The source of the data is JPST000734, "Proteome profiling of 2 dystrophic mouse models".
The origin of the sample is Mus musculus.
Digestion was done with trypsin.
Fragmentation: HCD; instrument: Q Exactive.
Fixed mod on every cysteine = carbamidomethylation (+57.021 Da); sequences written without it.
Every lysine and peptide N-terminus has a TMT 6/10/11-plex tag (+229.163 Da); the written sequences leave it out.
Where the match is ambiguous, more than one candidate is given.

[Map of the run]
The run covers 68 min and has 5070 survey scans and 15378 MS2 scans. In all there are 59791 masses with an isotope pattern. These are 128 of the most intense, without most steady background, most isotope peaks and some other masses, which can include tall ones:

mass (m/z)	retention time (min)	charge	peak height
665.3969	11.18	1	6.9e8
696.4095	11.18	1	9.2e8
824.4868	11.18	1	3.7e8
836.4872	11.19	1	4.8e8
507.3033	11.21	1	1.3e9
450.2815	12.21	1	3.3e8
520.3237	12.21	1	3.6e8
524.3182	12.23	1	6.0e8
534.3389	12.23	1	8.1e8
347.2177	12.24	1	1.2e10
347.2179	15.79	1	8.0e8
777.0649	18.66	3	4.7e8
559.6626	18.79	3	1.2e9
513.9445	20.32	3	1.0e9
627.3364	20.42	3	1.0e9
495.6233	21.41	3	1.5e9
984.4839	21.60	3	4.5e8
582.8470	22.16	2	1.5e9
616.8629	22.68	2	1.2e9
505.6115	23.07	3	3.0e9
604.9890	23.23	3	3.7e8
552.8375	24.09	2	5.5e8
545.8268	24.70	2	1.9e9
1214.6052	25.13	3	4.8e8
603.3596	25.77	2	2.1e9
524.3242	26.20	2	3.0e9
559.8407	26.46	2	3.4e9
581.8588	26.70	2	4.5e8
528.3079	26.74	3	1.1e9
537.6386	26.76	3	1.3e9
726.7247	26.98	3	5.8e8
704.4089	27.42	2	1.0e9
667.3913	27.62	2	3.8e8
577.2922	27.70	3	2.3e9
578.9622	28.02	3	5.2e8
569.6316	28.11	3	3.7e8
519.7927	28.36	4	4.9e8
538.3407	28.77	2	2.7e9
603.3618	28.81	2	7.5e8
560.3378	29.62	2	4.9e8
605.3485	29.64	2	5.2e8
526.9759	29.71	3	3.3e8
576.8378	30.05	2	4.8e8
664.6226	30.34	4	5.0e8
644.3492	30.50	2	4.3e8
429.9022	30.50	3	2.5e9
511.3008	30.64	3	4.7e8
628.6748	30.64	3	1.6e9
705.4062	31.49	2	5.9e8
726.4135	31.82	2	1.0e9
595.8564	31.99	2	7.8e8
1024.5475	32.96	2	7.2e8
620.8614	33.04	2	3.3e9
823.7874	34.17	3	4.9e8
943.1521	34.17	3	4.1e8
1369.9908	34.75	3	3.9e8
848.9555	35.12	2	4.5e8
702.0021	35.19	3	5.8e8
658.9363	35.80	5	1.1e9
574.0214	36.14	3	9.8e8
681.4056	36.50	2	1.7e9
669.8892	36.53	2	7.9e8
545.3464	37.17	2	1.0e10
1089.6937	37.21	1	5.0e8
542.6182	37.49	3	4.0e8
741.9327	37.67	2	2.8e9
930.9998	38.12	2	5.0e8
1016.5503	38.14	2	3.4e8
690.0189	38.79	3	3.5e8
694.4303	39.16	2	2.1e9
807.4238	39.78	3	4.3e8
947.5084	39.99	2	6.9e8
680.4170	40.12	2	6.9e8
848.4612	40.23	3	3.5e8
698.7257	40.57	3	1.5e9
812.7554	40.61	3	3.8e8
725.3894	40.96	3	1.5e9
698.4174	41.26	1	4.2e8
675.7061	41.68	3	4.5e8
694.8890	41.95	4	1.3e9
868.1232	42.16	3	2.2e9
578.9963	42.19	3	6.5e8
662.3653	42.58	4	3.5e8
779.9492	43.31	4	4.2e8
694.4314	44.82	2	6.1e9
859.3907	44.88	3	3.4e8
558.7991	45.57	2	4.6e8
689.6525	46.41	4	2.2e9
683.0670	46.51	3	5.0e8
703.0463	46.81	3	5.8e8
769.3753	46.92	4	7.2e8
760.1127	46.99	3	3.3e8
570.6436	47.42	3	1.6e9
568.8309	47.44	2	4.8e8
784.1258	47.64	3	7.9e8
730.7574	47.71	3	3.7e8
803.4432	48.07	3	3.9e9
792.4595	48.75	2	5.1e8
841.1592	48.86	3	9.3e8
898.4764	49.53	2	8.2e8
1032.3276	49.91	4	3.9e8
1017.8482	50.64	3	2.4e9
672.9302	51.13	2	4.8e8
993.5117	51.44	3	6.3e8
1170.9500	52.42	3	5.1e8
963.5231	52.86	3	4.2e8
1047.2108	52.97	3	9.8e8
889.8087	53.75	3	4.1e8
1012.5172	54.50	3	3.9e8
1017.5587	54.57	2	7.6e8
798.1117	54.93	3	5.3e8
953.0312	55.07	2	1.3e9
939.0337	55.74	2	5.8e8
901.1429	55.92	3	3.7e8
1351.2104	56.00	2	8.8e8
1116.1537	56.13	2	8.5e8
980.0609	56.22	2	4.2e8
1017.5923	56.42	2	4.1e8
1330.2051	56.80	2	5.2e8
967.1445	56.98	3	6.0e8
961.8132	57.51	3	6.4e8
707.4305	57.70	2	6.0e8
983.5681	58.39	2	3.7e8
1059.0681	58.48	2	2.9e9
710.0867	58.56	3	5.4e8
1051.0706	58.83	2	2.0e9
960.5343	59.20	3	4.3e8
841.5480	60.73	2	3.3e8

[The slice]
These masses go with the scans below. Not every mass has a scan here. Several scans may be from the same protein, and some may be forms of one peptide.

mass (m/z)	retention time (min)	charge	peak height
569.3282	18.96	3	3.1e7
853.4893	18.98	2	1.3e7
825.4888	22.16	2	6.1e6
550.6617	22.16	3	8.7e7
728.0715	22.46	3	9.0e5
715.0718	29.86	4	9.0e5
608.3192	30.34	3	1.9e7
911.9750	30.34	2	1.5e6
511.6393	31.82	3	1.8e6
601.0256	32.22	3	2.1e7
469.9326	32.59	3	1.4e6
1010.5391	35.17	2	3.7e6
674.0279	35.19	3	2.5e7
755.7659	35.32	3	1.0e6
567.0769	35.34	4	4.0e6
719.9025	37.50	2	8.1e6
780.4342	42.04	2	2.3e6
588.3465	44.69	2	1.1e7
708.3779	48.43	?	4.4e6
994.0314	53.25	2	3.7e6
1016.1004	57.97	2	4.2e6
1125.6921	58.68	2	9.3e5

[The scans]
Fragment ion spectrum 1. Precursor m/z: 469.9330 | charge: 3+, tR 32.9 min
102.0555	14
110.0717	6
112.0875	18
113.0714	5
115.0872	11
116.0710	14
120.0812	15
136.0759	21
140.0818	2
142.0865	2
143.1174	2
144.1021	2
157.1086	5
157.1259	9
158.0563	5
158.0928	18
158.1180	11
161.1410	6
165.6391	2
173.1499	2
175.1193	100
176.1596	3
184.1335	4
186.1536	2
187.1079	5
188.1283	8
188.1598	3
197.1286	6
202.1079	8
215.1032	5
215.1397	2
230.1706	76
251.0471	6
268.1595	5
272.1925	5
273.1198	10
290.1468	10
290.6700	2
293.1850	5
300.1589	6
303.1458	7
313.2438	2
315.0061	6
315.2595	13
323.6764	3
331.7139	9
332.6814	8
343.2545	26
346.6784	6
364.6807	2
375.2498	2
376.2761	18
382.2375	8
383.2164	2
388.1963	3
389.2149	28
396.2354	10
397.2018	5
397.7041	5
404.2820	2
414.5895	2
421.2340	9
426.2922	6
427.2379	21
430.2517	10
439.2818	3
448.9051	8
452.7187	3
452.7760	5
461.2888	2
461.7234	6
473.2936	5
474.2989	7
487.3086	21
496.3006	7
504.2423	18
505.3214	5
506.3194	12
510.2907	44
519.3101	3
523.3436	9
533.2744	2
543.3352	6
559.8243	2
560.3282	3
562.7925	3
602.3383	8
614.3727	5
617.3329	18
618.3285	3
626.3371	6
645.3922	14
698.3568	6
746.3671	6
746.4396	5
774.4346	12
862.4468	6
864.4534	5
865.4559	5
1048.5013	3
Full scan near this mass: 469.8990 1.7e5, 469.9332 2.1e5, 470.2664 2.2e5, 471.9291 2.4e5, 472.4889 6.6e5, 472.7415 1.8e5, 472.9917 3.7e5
Fragment assignments: 175.12 y1 | 290.15 y2 | 389.21 y3 | 504.24 y4 | 617.33 y5 | 746.37 y6 | 533.27 y8++ | 343.25 b1 | 506.32 b2 | 331.71 b3++ | 396.24 b4++ | 452.78 b5++ | 510.29 b6++ | 559.82 b7++ | 157.11 y1-H2O | 158.09 y1-NH3 | 273.12 y2-NH3 | 300.16 y5-H2O++ | 364.68 y6-H2O++ | 1048.50 y8-NH3 | 645.39 b3-NH3 | 774.43 b4-NH3 | 315.26 a1 | 187.11 int. DV-CO | 215.10 int. DV | 102.06 Imm-E | 112.09 Imm-R-NH3 | 136.08 Imm-Y | 230.17 cleaved tag | 560.33 b7++ 13C
Candidate: IYREIDVDR (99%)
From: Calpain-2 catalytic subunit (Capn2, O08529)

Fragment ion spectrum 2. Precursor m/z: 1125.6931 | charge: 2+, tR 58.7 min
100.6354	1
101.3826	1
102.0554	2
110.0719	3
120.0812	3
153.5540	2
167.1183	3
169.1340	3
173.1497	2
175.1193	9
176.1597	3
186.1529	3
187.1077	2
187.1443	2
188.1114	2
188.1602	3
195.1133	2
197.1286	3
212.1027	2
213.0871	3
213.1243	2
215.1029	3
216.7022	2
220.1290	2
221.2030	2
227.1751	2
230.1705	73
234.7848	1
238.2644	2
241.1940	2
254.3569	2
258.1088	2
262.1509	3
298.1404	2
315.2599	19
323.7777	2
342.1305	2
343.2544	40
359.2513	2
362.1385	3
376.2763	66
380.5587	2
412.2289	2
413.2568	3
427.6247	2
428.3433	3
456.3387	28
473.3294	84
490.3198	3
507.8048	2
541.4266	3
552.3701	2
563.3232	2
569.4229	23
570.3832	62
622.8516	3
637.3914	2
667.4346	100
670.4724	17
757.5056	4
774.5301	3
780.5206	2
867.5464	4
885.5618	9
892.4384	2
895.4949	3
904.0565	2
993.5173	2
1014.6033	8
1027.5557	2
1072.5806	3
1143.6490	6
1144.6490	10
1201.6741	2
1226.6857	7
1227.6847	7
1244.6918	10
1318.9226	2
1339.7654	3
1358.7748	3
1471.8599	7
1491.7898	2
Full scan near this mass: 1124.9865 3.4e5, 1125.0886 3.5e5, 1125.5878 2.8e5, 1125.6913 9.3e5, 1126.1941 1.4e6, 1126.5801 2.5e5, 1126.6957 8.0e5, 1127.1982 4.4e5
Fragment assignments: 376.28 y1 | 473.33 y2 | 570.38 y3 | 667.43 y4 | 780.52 y5 | 343.25 b1 | 456.34 b2 | 569.42 b3 | 670.47 b4 | 757.51 b5 | 885.56 b6 | 1014.60 b7 | 1143.65 b8 | 1244.69 b9 | 359.25 y1-NH3 | 552.37 y3-H2O | 867.55 b6-H2O | 1226.69 b9-H2O | 1339.77 b10-H2O | 315.26 a1 | 428.34 a2 | 541.43 a3 | 167.12 int. PP-CO | 195.11 int. PP | 227.18 int. LL | 258.11 int. QE | 102.06 Imm-E | 230.17 cleaved tag | 1227.68 b9-H2O 13C
Candidate: LLLTSQEETILLPPPK (99%)
From: Pentatricopeptide repeat-containing protein 1, mitochondrial (Ptcd1, Q8C2E4)

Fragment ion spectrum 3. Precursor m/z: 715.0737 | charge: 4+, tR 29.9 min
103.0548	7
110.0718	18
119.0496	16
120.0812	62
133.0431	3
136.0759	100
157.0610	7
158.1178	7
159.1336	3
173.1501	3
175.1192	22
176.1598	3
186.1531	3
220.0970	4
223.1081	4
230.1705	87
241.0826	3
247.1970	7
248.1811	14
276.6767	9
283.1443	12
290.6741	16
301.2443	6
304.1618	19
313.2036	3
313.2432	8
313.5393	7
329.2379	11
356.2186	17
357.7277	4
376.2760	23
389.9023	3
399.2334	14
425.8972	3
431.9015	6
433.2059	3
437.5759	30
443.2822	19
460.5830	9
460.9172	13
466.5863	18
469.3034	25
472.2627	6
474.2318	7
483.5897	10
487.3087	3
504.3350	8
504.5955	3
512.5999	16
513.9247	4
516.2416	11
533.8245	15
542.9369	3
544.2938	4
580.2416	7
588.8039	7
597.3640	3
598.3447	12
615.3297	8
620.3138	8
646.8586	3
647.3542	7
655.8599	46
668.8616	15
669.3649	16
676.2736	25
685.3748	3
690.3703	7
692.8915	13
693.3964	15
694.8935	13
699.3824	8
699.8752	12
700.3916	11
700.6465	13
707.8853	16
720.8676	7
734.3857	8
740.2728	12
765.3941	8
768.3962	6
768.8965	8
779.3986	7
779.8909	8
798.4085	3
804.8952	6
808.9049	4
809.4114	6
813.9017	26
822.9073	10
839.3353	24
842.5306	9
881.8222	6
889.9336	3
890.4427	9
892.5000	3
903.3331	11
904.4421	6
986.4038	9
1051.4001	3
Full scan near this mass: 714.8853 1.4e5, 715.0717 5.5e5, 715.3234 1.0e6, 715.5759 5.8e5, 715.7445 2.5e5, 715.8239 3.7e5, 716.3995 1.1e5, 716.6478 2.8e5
Fragment assignments: 175.12 y1 | 304.16 y2 | 433.21 y3 | 580.24 y4 | 740.27 y5 | 903.33 y6 | 329.24 b1 | 443.28 b2 | 290.67 b3++ | 469.30 b4++ | 313.20 b4+++ | 533.82 b5++ | 356.22 b5+++ | 598.34 b6++ | 399.23 b6+++ | 655.86 b7++ | 437.58 b7+++ | 699.38 b8++ | 466.59 b8+++ | 779.40 b9++ | 822.91 b10++ | 904.44 b11++ | 516.24 y4-CH4SO | 676.27 y5-CH4SO | 839.34 y6-CH4SO | 986.40 y7-CH4SO | 646.86 b7-H2O++ | 690.37 b8-H2O++ | 813.90 b10-H2O++ | 301.24 a1 | 487.31 int. KE | 110.07 Imm-H | 120.08 Imm-F | 133.04 Imm-C(cam) | 136.08 Imm-Y | 230.17 cleaved tag
Candidate: VNHKEEDSCSYFYCM[+15.9949]EER (99%)
From: Murinoglobulin-1 (Mug1, P28665)

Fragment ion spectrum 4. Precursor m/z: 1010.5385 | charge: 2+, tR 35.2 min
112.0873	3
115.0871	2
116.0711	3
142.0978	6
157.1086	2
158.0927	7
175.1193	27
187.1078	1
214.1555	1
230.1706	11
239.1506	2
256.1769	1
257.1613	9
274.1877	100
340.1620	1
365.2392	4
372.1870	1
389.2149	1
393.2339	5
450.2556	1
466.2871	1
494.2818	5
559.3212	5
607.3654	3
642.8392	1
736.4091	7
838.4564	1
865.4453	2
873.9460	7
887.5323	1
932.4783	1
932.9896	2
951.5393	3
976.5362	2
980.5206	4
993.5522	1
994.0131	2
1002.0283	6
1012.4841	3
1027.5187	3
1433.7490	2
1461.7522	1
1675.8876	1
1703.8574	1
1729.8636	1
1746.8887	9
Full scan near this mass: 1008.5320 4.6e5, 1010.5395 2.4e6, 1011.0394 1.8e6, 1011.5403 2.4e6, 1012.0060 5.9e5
Fragment assignments: 175.12 y1 | 274.19 y2 | 389.21 y3 | 559.32 y5 | 1027.52 y9 | 642.84 y11++ | 393.23 b1 | 494.28 b2 | 607.37 b3 | 736.41 b4 | 993.55 b6 | 1461.75 b10 | 1746.89 b13 | 873.95 b13++ | 157.11 y1-H2O | 158.09 y1-NH3 | 256.18 y2-H2O | 257.16 y2-NH3 | 372.19 y3-NH3 | 976.54 b6-NH3 | 1729.86 b13-NH3 | 365.24 a1 | 466.29 a2 | 1002.03 prec-NH3++ | 340.16 int. PNQ | 112.09 Imm-R-NH3 | 230.17 cleaved tag
Candidate: YTLETRPNQEGIDVR (99%)
From: Insulin-degrading enzyme (Ide, Q9JHR7)

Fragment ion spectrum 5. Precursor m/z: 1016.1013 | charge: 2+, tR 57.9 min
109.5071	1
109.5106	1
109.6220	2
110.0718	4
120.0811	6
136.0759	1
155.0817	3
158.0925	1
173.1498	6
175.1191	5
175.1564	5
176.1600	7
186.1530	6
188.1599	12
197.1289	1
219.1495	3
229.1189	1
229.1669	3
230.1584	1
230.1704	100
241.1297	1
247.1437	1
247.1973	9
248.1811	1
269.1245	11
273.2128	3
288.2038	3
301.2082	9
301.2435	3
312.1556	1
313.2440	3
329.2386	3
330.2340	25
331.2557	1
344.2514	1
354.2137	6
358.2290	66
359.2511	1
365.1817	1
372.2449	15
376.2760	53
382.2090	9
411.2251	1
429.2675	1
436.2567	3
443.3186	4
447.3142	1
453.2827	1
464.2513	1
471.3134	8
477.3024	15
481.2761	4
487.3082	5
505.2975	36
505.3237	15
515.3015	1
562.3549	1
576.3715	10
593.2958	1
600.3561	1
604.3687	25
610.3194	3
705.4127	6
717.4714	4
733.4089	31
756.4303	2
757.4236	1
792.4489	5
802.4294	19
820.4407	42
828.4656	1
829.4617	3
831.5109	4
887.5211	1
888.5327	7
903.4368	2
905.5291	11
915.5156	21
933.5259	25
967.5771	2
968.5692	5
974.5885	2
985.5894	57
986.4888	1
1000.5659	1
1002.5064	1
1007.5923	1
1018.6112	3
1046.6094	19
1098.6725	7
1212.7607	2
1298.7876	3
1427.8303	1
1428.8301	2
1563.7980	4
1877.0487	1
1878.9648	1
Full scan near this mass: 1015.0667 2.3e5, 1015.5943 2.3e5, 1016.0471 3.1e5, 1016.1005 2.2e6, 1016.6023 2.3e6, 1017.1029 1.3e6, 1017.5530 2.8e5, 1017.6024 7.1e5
Fragment assignments: 376.28 y1 | 505.32 y2 | 717.47 y4 | 831.51 y5 | 888.53 y6 | 985.59 y7 | 1098.67 y8 | 1298.79 y10 | 358.23 b1 | 505.30 b2 | 604.37 b3 | 733.41 b4 | 820.44 b5 | 933.53 b6 | 1046.61 b7 | 359.25 y1-NH3 | 487.31 y2-H2O | 967.58 y7-H2O | 968.57 y7-NH3 | 705.41 y11-H2O++ | 802.43 b5-H2O | 915.52 b6-H2O | 330.23 a1 | 477.30 a2 | 576.37 a3 | 792.45 a5 | 905.53 a6 | 1018.61 a7 | 1007.59 prec-NH3++ | 155.08 int. PG | 219.15 int. FV-CO | 229.12 int. VE | 247.14 int. FV | 269.12 int. PGN | 382.21 int. LPGN | 481.28 int. PGNLV | 610.32 int. PGNLVE | 120.08 Imm-F | 230.17 cleaved tag
Candidate: QFVESLLPGNLVEK (99%)
From: DnaJ homolog subfamily C member 16 (Dnajc16, Q80TN4)

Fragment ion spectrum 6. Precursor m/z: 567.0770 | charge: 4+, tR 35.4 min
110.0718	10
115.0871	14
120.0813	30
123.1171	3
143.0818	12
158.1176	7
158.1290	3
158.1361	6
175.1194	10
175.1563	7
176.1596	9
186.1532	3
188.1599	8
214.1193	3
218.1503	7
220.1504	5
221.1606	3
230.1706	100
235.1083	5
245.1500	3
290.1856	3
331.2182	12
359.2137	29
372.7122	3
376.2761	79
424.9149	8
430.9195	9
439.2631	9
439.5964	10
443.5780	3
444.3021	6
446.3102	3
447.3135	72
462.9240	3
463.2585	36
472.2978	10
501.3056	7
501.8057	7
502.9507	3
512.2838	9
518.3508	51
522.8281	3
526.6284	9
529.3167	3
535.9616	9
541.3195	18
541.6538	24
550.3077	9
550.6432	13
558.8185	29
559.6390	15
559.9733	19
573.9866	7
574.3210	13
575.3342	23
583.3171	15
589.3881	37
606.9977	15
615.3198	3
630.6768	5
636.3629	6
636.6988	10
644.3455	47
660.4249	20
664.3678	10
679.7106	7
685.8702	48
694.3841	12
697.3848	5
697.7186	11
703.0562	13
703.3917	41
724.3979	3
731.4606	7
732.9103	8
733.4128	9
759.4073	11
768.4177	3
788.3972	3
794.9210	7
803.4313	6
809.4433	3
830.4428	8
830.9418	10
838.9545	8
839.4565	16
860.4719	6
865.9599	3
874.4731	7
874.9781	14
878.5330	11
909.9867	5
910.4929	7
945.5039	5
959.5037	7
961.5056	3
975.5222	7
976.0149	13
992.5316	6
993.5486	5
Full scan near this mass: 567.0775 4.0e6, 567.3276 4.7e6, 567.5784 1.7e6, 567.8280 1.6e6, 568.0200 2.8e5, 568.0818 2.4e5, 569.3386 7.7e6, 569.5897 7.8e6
Fragment assignments: 376.28 y1 | 447.31 y2 | 518.35 y3 | 589.39 y4 | 660.42 y5 | 731.46 y6 | 878.53 y7 | 993.55 y8 | 575.33 y9++ | 541.32 y11+++ | 636.36 y14+++ | 359.21 b1 | 472.30 b2 | 529.32 b3 | 644.35 b4 | 501.31 b5++ | 558.82 b6++ | 424.91 b7+++ | 694.38 b8++ | 463.26 b8+++ | 512.28 b9+++ | 803.43 b10++ | 535.96 b10+++ | 838.95 b11++ | 559.64 b11+++ | 874.47 b12++ | 583.32 b12+++ | 909.99 b13++ | 607.00 b13+++ | 945.50 b14++ | 630.68 b14+++ | 860.47 y12-NH3++ | 550.31 b6-NH3++ | 685.87 b8-NH3++ | 759.41 b9-NH3++ | 794.92 b10-NH3++ | 830.44 b11-NH3++ | 865.96 b12-NH3++ | 331.22 a1 | 444.30 a2 | 115.09 int. AA-CO | 143.08 int. AA | 214.12 int. AAA | 120.08 Imm-F | 230.17 cleaved tag | 501.81 b5++ 13C | 541.65 y11+++ 13C | 559.97 b11+++ 13C | 636.70 y14+++ 13C | 830.94 b11-NH3++ 13C | 874.98 b12++ 13C | 910.49 b13++ 13C
Candidate: EIGDKDRDFAAAAAK (99%)
From: Band 4.1-like protein 3 (Epb41l3, Q9WV92)

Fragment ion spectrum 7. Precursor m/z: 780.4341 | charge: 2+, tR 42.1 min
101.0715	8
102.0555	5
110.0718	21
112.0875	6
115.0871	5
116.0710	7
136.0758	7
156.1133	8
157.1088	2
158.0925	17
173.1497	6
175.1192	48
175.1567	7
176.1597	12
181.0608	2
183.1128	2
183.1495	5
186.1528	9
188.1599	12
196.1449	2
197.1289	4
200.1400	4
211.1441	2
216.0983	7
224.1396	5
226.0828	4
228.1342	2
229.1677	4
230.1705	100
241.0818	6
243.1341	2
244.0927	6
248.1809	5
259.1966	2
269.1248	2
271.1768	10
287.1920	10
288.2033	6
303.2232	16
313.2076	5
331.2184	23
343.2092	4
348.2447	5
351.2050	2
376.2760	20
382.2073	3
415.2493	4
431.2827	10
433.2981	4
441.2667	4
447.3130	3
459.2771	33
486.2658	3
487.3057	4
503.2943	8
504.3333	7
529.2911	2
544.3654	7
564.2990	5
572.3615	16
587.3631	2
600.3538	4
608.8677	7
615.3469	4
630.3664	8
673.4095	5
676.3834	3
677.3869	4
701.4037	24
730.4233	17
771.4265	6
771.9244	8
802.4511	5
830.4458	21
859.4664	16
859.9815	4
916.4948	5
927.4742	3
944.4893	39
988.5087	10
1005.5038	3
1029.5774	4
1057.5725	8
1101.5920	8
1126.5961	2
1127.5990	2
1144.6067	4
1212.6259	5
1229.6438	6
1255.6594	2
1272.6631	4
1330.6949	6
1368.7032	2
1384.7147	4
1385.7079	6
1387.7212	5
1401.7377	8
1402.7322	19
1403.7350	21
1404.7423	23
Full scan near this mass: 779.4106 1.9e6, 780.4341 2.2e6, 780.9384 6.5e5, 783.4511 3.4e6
Fragment assignments: 175.12 y1 | 288.20 y2 | 503.29 y4 | 730.42 y6 | 859.47 y7 | 988.51 y8 | 1101.59 y9 | 1229.64 y10 | 331.22 b1 | 459.28 b2 | 572.36 b3 | 701.40 b4 | 830.45 b5 | 944.49 b6 | 1057.57 b7 | 1144.61 b8 | 1272.66 b9 | 157.11 y1-H2O | 158.09 y1-NH3 | 271.18 y2-NH3 | 486.27 y4-NH3 | 1212.63 y10-NH3 | 441.27 b2-H2O | 1126.60 b8-H2O | 303.22 a1 | 431.28 a2 | 544.37 a3 | 673.41 a4 | 802.45 a5 | 916.49 a6 | 1029.58 a7 | 771.43 prec-H2O++ | 771.92 prec-NH3++ | 200.14 int. NI-CO | 216.10 int. SQ | 226.08 int. EN-H2O | 228.13 int. NI | 243.13 int. LE | 244.09 int. EN | 101.07 Imm-Q | 102.06 Imm-E | 112.09 Imm-R-NH3 | 230.17 cleaved tag | 1127.60 b8-H2O 13C
Candidate: TQLEENISQLR (99%)
From: MICOS complex subunit Mic26 (Apoo, Q9DCZ4)

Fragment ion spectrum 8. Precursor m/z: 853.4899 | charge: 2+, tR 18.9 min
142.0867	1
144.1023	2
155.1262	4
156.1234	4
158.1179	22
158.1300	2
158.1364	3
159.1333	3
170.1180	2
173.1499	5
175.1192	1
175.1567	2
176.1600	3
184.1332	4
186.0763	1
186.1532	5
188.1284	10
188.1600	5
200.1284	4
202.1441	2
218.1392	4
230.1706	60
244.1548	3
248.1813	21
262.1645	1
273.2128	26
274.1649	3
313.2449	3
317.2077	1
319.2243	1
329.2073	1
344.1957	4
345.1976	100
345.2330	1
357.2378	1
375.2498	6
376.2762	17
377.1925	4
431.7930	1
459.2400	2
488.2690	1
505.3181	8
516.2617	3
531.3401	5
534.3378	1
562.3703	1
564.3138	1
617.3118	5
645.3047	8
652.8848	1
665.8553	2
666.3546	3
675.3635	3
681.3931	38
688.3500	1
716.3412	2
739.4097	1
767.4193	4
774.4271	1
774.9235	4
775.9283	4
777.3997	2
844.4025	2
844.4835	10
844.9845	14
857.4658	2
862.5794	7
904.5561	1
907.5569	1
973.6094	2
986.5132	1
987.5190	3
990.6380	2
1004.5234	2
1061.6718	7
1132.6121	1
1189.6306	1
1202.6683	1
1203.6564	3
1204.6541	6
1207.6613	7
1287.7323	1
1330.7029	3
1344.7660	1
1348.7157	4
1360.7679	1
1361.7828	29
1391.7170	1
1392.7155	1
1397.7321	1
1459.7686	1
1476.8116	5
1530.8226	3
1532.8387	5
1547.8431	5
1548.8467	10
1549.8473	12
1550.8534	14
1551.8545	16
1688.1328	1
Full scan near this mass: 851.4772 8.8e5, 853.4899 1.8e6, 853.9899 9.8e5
Fragment assignments: 376.28 y1 | 505.32 y2 | 862.58 y3 | 990.64 y4 | 1061.67 y5 | 531.34 y5++ | 652.88 y7++ | 1361.78 y8 | 681.39 y8++ | 345.20 b1 | 516.26 b3 | 645.30 b4 | 716.34 b5 | 844.40 b6 | 1330.70 b8 | 665.86 b8++ | 973.61 y4-NH3 | 1287.73 y7-NH3 | 1344.77 y8-NH3 | 488.27 a3 | 617.31 a4 | 688.35 a5 | 844.48 prec-H2O++ | 230.17 cleaved tag | 844.98 prec-H2O++ 13C
Candidate: N[+0.9840]GNEAQKEK (99%)
From: Isovaleryl-CoA dehydrogenase, mitochondrial (Ivd, Q9JHI5)

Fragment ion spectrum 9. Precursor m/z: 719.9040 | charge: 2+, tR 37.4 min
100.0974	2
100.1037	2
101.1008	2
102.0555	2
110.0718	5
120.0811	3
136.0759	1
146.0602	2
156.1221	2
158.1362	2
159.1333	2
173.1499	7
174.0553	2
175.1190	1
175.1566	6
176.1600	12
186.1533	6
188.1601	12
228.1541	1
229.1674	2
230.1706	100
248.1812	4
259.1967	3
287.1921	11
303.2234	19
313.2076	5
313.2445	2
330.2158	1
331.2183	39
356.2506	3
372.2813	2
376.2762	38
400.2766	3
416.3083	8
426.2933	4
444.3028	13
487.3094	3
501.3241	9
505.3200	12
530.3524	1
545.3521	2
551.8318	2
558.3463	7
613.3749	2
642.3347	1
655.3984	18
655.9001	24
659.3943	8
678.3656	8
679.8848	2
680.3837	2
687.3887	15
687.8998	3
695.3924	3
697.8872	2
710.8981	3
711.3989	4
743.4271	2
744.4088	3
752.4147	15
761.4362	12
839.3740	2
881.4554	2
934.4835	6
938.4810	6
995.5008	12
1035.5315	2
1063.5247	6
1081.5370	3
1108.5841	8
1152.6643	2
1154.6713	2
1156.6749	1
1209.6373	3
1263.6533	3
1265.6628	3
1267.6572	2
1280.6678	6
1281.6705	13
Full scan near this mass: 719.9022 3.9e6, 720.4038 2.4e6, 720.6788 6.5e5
Fragment assignments: 376.28 y1 | 505.32 y2 | 695.39 y3 | 752.41 y4 | 881.46 y5 | 938.48 y6 | 995.50 y7 | 1108.58 y8 | 331.22 b1 | 444.30 b2 | 501.32 b3 | 558.35 b4 | 687.39 b5 | 744.41 b6 | 934.48 b7 | 1063.52 b8 | 487.31 y2-H2O | 678.37 y3-NH3 | 426.29 b2-H2O | 303.22 a1 | 416.31 a2 | 530.35 a4 | 659.39 a5 | 1035.53 a8 | 710.90 prec-H2O++ | 102.06 Imm-E | 230.17 cleaved tag | 711.40 prec-H2O++ 13C
Candidate: TLGGEGW[+3.9949]EK (90%)
From: FAD synthase (Flad1, Q8R123)

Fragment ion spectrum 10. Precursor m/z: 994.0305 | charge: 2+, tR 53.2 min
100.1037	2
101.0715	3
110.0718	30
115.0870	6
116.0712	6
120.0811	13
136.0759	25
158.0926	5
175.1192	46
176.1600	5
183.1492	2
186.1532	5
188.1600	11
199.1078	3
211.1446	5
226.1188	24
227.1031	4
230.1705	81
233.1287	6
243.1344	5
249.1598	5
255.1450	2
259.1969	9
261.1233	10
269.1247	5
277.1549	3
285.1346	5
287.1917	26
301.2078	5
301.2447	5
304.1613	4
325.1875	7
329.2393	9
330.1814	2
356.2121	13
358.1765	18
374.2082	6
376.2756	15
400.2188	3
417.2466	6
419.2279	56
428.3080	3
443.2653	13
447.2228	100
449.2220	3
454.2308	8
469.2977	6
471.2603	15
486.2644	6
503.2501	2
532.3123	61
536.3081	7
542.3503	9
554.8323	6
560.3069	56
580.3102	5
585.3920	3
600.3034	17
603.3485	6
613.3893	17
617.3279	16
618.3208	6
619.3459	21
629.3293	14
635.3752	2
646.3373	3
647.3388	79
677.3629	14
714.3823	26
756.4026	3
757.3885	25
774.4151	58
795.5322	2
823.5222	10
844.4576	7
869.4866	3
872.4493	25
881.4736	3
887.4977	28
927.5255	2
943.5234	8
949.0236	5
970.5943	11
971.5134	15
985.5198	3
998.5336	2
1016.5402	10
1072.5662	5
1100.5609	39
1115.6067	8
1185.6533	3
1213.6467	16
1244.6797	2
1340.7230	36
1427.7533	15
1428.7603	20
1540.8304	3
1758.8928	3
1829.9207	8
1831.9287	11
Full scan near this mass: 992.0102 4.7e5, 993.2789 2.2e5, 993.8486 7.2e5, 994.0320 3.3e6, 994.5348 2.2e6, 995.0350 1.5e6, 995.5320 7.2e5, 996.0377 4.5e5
Fragment assignments: 175.12 y1 | 304.16 y2 | 417.25 y3 | 580.31 y4 | 677.36 y5 | 774.42 y6 | 887.50 y7 | 1016.54 y8 | 1115.61 y9 | 1340.72 y11 | 1427.75 y12 | 714.38 y12++ | 1540.83 y13 | 287.19 b1 | 447.22 b2 | 560.31 b3 | 647.34 b4 | 872.45 b6 | 971.51 b7 | 1100.56 b8 | 1213.65 b9 | 158.09 y1-NH3 | 400.22 y3-NH3 | 756.40 y6-H2O | 757.39 y6-NH3 | 869.49 y7-H2O | 998.53 y8-H2O | 629.33 b4-H2O | 259.20 a1 | 419.23 a2 | 532.31 a3 | 619.35 a4 | 844.46 a6 | 943.52 a7 | 1072.57 a8 | 1185.65 a9 | 985.52 prec-NH3++ | 183.15 int. LP-CO | 211.14 int. LP | 226.12 int. PQ | 233.13 int. PY-CO | 243.13 int. EL | 249.16 int. YL-CO | 261.12 int. PY | 277.15 int. YL | 325.19 int. PQV | 358.18 int. PPY | 374.21 int. PYL | 454.23 int. PQVE | 471.26 int. LPPY | 503.25 int. PYLE | 600.30 int. PPYLE | 101.07 Imm-Q | 136.08 Imm-Y | 230.17 cleaved tag | 1428.76 y12 13C
Candidate: GCISPQVELPPYLER (99%)
From: WD and tetratricopeptide repeats protein 1 (Wdtc1, Q80ZK9)

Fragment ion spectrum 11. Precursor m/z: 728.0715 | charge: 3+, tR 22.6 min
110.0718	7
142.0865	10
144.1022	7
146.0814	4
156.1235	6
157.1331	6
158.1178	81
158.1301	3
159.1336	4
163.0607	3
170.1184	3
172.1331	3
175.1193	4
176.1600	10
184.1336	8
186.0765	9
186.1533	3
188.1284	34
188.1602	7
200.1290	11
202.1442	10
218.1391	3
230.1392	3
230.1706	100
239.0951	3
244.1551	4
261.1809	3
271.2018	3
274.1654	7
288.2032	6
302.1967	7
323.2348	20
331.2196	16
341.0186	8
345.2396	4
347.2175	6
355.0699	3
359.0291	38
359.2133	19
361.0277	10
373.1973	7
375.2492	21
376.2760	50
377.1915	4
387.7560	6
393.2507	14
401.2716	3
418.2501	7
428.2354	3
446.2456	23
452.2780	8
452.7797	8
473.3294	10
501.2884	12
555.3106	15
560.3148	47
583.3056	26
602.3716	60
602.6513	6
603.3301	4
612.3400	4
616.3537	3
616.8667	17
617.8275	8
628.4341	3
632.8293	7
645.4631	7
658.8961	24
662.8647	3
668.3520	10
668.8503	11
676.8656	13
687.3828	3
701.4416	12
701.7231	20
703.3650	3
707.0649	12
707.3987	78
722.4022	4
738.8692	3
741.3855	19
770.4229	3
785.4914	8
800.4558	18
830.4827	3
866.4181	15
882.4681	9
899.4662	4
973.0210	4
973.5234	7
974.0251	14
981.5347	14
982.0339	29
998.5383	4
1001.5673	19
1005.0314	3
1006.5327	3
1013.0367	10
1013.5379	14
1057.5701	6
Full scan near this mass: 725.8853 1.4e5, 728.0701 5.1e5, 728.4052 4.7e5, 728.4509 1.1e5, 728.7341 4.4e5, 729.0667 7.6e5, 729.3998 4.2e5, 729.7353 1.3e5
Fragment assignments: 376.28 y1 | 602.37 y3 | 701.44 y4 | 830.48 y5 | 658.90 y7++ | 800.46 y10++ | 359.21 b1 | 446.25 b2 | 583.31 b3 | 866.42 b6 | 612.34 b7++ | 676.87 b8++ | 741.39 b9++ | 244.16 y2-H2O++ | 707.40 y8-H2O++ | 428.24 b2-H2O | 668.35 b8-NH3++ | 331.22 a1 | 418.25 a2 | 555.31 a3 | 722.40 prec-NH3+++ | 616.35 int. KEE | 770.42 int. PADKE | 899.47 int. PADKEE | 110.07 Imm-H | 230.17 cleaved tag | 668.85 b8-NH3++ 13C
Candidate: ESHPADKEEVPEK (99%)
From: DnaJ homolog subfamily C member 16 (Dnajc16, Q80TN4)

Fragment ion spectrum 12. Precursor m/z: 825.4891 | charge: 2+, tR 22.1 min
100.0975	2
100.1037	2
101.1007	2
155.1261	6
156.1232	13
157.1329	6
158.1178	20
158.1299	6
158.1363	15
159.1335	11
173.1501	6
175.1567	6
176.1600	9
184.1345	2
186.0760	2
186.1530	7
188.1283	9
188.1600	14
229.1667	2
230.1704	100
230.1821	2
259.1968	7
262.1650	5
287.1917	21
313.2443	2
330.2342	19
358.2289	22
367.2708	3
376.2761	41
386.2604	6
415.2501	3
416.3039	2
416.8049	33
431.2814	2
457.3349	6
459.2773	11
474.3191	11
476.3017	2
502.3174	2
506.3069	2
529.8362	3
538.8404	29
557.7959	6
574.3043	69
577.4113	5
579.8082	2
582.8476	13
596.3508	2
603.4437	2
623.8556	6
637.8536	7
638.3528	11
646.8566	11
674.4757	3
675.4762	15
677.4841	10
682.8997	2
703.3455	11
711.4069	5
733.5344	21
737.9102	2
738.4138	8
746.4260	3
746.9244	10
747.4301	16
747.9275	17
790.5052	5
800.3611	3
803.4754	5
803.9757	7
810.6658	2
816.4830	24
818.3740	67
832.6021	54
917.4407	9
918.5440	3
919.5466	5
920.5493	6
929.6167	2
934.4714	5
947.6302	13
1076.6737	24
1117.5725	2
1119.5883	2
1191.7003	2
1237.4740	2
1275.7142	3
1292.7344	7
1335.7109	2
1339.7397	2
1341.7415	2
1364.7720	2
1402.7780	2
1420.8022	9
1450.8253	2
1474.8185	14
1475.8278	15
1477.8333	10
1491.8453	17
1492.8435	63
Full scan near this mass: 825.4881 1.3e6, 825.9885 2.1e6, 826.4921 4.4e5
Fragment assignments: 376.28 y1 | 733.53 y2 | 832.60 y3 | 947.63 y4 | 474.32 y4++ | 1076.67 y5 | 538.84 y5++ | 1191.70 y6 | 596.35 y6++ | 287.19 b1 | 358.23 b2 | 459.28 b3 | 574.30 b4 | 703.35 b5 | 818.37 b6 | 917.44 b7 | 637.85 b8++ | 929.62 y4-H2O | 529.84 y5-H2O++ | 1275.71 y7-NH3 | 800.36 b6-H2O | 259.20 a1 | 330.23 a2 | 431.28 a3 | 816.48 prec-H2O++ | 457.33 int. VK | 230.17 cleaved tag
Candidate: GATDEDVKK (99%)
From: DnaJ homolog subfamily B member 4 (Dnajb4, Q9D832)

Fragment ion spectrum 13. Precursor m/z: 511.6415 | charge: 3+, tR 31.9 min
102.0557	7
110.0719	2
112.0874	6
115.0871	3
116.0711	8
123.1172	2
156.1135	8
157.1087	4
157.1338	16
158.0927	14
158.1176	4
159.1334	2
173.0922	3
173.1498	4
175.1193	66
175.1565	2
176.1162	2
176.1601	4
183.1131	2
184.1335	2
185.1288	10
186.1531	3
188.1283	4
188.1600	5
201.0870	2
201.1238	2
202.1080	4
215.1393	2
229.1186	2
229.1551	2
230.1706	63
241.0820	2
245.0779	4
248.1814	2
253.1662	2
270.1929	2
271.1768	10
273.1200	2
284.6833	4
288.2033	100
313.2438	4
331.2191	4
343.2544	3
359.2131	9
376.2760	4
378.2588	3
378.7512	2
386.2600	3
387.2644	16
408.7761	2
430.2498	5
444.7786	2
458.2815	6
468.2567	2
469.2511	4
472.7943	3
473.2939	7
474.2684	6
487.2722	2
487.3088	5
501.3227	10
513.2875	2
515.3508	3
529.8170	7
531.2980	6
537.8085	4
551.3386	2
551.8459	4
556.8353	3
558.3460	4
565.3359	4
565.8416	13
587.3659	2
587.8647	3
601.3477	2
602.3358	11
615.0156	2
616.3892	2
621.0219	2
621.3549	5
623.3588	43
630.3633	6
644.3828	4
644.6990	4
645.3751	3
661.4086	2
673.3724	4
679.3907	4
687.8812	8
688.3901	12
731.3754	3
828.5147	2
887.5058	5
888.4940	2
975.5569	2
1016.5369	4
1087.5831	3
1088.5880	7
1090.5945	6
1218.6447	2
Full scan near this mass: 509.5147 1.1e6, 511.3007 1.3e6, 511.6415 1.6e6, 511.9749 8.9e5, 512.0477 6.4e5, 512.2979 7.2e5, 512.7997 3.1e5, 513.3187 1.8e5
Fragment assignments: 175.12 y1 | 288.20 y2 | 359.21 b1 | 430.25 b2 | 531.30 b3 | 644.38 b4 | 501.32 b5++ | 565.84 b6++ | 623.36 b7++ | 157.11 y1-H2O | 158.09 y1-NH3 | 270.19 y2-H2O | 271.18 y2-NH3 | 513.29 b3-H2O | 556.84 b6-H2O++ | 331.22 a1 | 616.39 a4 | 173.09 int. AT | 201.12 int. DL-CO | 215.14 int. TL | 229.12 int. DL | 245.08 int. ED | 487.31 int. KE | 602.34 int. KED | 102.06 Imm-E | 112.09 Imm-R-NH3 | 230.17 cleaved tag
Candidate: EATLKEDLR (99%)
From: SUN domain-containing protein 2 (Sun2, Q8BJS4)

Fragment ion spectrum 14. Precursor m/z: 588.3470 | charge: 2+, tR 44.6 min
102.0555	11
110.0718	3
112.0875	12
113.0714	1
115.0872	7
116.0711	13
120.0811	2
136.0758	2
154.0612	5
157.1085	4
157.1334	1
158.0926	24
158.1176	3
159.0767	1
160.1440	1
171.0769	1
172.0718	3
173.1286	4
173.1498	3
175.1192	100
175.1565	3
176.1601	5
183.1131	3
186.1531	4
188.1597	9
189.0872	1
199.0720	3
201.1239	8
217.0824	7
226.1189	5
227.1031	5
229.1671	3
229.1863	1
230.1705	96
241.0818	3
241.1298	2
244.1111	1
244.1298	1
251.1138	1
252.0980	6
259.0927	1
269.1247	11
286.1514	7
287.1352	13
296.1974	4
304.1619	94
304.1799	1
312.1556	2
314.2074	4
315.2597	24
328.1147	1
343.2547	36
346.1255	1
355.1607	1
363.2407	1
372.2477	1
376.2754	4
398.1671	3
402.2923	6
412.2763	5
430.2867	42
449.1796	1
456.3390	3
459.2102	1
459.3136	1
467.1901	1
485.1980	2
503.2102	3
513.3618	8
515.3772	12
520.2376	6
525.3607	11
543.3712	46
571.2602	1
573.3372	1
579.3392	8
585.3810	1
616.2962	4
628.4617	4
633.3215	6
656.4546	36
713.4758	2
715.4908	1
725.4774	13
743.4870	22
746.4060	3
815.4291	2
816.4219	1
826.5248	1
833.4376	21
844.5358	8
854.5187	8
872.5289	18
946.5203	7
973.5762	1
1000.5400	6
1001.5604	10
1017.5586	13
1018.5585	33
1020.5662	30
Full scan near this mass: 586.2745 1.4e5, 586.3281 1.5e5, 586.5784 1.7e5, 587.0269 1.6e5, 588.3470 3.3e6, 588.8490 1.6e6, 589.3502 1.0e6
Fragment assignments: 175.12 y1 | 304.16 y2 | 520.24 y4 | 633.32 y5 | 746.41 y6 | 833.44 y7 | 343.25 b1 | 430.29 b2 | 543.37 b3 | 656.45 b4 | 743.49 b5 | 872.53 b6 | 157.11 y1-H2O | 158.09 y1-NH3 | 286.15 y2-H2O | 287.14 y2-NH3 | 503.21 y4-NH3 | 616.30 y5-NH3 | 815.43 y7-H2O | 412.28 b2-H2O | 525.36 b3-H2O | 725.48 b5-H2O | 854.52 b6-H2O | 315.26 a1 | 402.29 a2 | 515.38 a3 | 628.46 a4 | 715.49 a5 | 844.54 a6 | 579.34 prec-H2O++ | 173.13 int. SI-CO | 183.11 int. SI-H2O | 189.09 int. SE-CO | 199.07 int. SE-H2O | 201.12 int. SI | 217.08 int. SE | 241.08 int. EE-H2O | 259.09 int. EE | 296.20 int. SIL-H2O | 314.21 int. SIL | 328.11 int. SEE-H2O | 346.13 int. SEE | 459.21 int. LSEE | 102.06 Imm-E | 112.09 Imm-R-NH3 | 230.17 cleaved tag
Candidate: LSILSEER (99%)
From: Spectrin alpha chain, non-erythrocytic 1 (Sptan1, P16546)

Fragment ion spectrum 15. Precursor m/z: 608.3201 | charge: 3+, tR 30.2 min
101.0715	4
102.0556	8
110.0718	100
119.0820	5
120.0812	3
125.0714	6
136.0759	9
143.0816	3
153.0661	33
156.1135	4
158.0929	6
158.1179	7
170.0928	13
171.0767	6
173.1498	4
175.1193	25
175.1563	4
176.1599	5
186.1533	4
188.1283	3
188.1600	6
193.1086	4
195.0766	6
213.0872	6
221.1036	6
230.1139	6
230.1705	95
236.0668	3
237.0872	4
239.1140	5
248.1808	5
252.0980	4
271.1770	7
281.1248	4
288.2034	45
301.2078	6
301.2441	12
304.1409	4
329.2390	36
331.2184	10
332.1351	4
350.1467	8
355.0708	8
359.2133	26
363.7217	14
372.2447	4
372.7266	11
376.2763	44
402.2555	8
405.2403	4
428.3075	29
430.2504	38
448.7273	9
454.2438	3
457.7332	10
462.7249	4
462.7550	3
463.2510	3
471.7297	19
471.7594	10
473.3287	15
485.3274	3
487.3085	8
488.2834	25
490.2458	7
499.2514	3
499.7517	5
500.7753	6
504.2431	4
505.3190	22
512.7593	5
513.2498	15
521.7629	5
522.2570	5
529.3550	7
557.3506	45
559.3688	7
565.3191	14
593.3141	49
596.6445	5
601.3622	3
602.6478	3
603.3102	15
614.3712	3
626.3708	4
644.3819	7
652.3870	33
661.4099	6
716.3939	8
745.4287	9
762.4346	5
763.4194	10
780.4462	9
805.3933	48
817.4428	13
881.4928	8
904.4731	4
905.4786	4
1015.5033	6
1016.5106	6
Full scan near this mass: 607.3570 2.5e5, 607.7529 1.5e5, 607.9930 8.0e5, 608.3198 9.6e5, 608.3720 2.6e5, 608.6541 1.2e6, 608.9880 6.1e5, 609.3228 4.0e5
Fragment assignments: 376.28 y1 | 505.32 y2 | 652.39 y3 | 780.45 y4 | 881.49 y5 | 359.21 b1 | 430.25 b2 | 593.31 b3 | 805.39 b5 | 471.73 b6++ | 522.26 b7++ | 487.31 y2-H2O | 762.43 y4-H2O | 763.42 y4-NH3 | 500.78 y6-H2O++ | 462.72 b6-H2O++ | 513.25 b7-H2O++ | 331.22 a1 | 402.26 a2 | 565.32 a3 | 602.65 prec-NH3+++ | 213.09 int. PD | 221.10 int. HT-H2O | 230.11 int. TQ | 239.11 int. HT | 350.15 int. PDH | 101.07 Imm-Q | 102.06 Imm-E | 110.07 Imm-H | 120.08 Imm-F | 136.08 Imm-Y | 230.17 cleaved tag
Candidate: EAYPDHTQFEK (99%)
From: Thymocyte nuclear protein 1 (Thyn1, Q91YJ3)
Looks chimeric with: VVESM[+15.9949]QSTLDAEIR (3+, m/z 608.32): 175.12 y1 | 288.20 y2 | 428.31 b2 | 488.28 y4 | 557.35 b3 | 603.31 y5 | 644.38 b4 | 716.39 y6 | 817.44 y7 | 904.47 y8

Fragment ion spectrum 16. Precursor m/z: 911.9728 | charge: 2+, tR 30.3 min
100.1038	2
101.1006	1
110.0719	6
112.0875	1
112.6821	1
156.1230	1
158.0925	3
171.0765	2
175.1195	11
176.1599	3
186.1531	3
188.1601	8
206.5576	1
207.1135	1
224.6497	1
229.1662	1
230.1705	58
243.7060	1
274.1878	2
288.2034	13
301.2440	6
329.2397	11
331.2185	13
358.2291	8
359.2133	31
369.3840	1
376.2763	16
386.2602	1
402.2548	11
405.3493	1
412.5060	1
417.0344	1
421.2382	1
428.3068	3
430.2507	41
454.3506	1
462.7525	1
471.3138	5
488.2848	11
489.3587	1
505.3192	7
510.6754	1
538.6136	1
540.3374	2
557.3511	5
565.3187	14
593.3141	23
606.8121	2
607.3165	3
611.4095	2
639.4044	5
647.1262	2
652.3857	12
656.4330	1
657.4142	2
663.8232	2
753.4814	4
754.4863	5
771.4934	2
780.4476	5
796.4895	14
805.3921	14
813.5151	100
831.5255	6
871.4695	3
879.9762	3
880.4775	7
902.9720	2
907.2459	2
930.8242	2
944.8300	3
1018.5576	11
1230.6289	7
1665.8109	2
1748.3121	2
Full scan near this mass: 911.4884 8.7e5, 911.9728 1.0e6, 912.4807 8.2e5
Same neutral mass as scan 15, at another charge and at about the same time. Recurring here: that scan's b1, b2, b3, b5, y1, y2, y3 and y4.
Fragment assignments: 376.28 y1 | 505.32 y2 | 652.39 y3 | 780.45 y4 | 1018.56 y6 | 1230.63 y8 | 359.21 b1 | 430.25 b2 | 593.31 b3 | 805.39 b5 | 606.81 y8-H2O++ | 331.22 a1 | 402.25 a2 | 565.32 a3 | 902.97 prec-H2O++ | 110.07 Imm-H | 230.17 cleaved tag
Candidate: EAYPDHTQFEK (99%)
From: Thymocyte nuclear protein 1 (Thyn1, Q91YJ3)

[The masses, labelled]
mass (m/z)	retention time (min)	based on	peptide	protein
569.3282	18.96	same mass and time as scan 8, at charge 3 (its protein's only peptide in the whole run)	N[+0.9840]GNEAQKEK	Ivd (rests on one peptide)
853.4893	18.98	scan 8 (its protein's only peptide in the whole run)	N[+0.9840]GNEAQKEK	Ivd (rests on one peptide)
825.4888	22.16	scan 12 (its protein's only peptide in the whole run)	GATDEDVKK	Dnajb4 (rests on one peptide)
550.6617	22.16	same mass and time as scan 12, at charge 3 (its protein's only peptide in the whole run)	GATDEDVKK	Dnajb4 (rests on one peptide)
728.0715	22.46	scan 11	ESHPADKEEVPEK	Dnajc16
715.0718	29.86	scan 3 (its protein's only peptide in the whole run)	VNHKEEDSCSYFYCM[+15.9949]EER	Mug1 (rests on one peptide)
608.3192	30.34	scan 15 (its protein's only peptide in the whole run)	EAYPDHTQFEK	Thyn1 (rests on one peptide)
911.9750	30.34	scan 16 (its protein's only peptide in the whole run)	EAYPDHTQFEK	Thyn1 (rests on one peptide)
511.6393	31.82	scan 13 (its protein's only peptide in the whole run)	EATLKEDLR	Sun2 (rests on one peptide)
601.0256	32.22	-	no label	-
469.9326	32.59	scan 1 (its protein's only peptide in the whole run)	IYREIDVDR	Capn2 (rests on one peptide)
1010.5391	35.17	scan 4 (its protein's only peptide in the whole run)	YTLETRPNQEGIDVR	Ide (rests on one peptide)
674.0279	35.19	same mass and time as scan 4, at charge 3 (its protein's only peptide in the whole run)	YTLETRPNQEGIDVR	Ide (rests on one peptide)
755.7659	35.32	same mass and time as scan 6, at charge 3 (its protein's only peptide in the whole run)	EIGDKDRDFAAAAAK	Epb41l3 (rests on one peptide)
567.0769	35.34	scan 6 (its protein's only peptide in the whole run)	EIGDKDRDFAAAAAK	Epb41l3 (rests on one peptide)
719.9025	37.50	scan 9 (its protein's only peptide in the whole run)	TLGGEGW[+3.9949]EK	Flad1 (rests on one peptide)
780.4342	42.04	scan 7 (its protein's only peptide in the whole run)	TQLEENISQLR	Apoo (rests on one peptide)
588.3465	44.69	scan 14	LSILSEER	Sptan1
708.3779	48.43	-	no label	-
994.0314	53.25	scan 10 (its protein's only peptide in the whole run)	GCISPQVELPPYLER	Wdtc1 (rests on one peptide)
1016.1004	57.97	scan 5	QFVESLLPGNLVEK	Dnajc16
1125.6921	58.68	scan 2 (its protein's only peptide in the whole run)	LLLTSQEETILLPPPK	Ptcd1 (rests on one peptide)

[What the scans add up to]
- Scans 5 and 11: 2 peptides of DnaJ homolog subfamily C member 16 (Dnajc16, Q80TN4). These scans cover residues 238-251 and 565-577 of its 772 residues.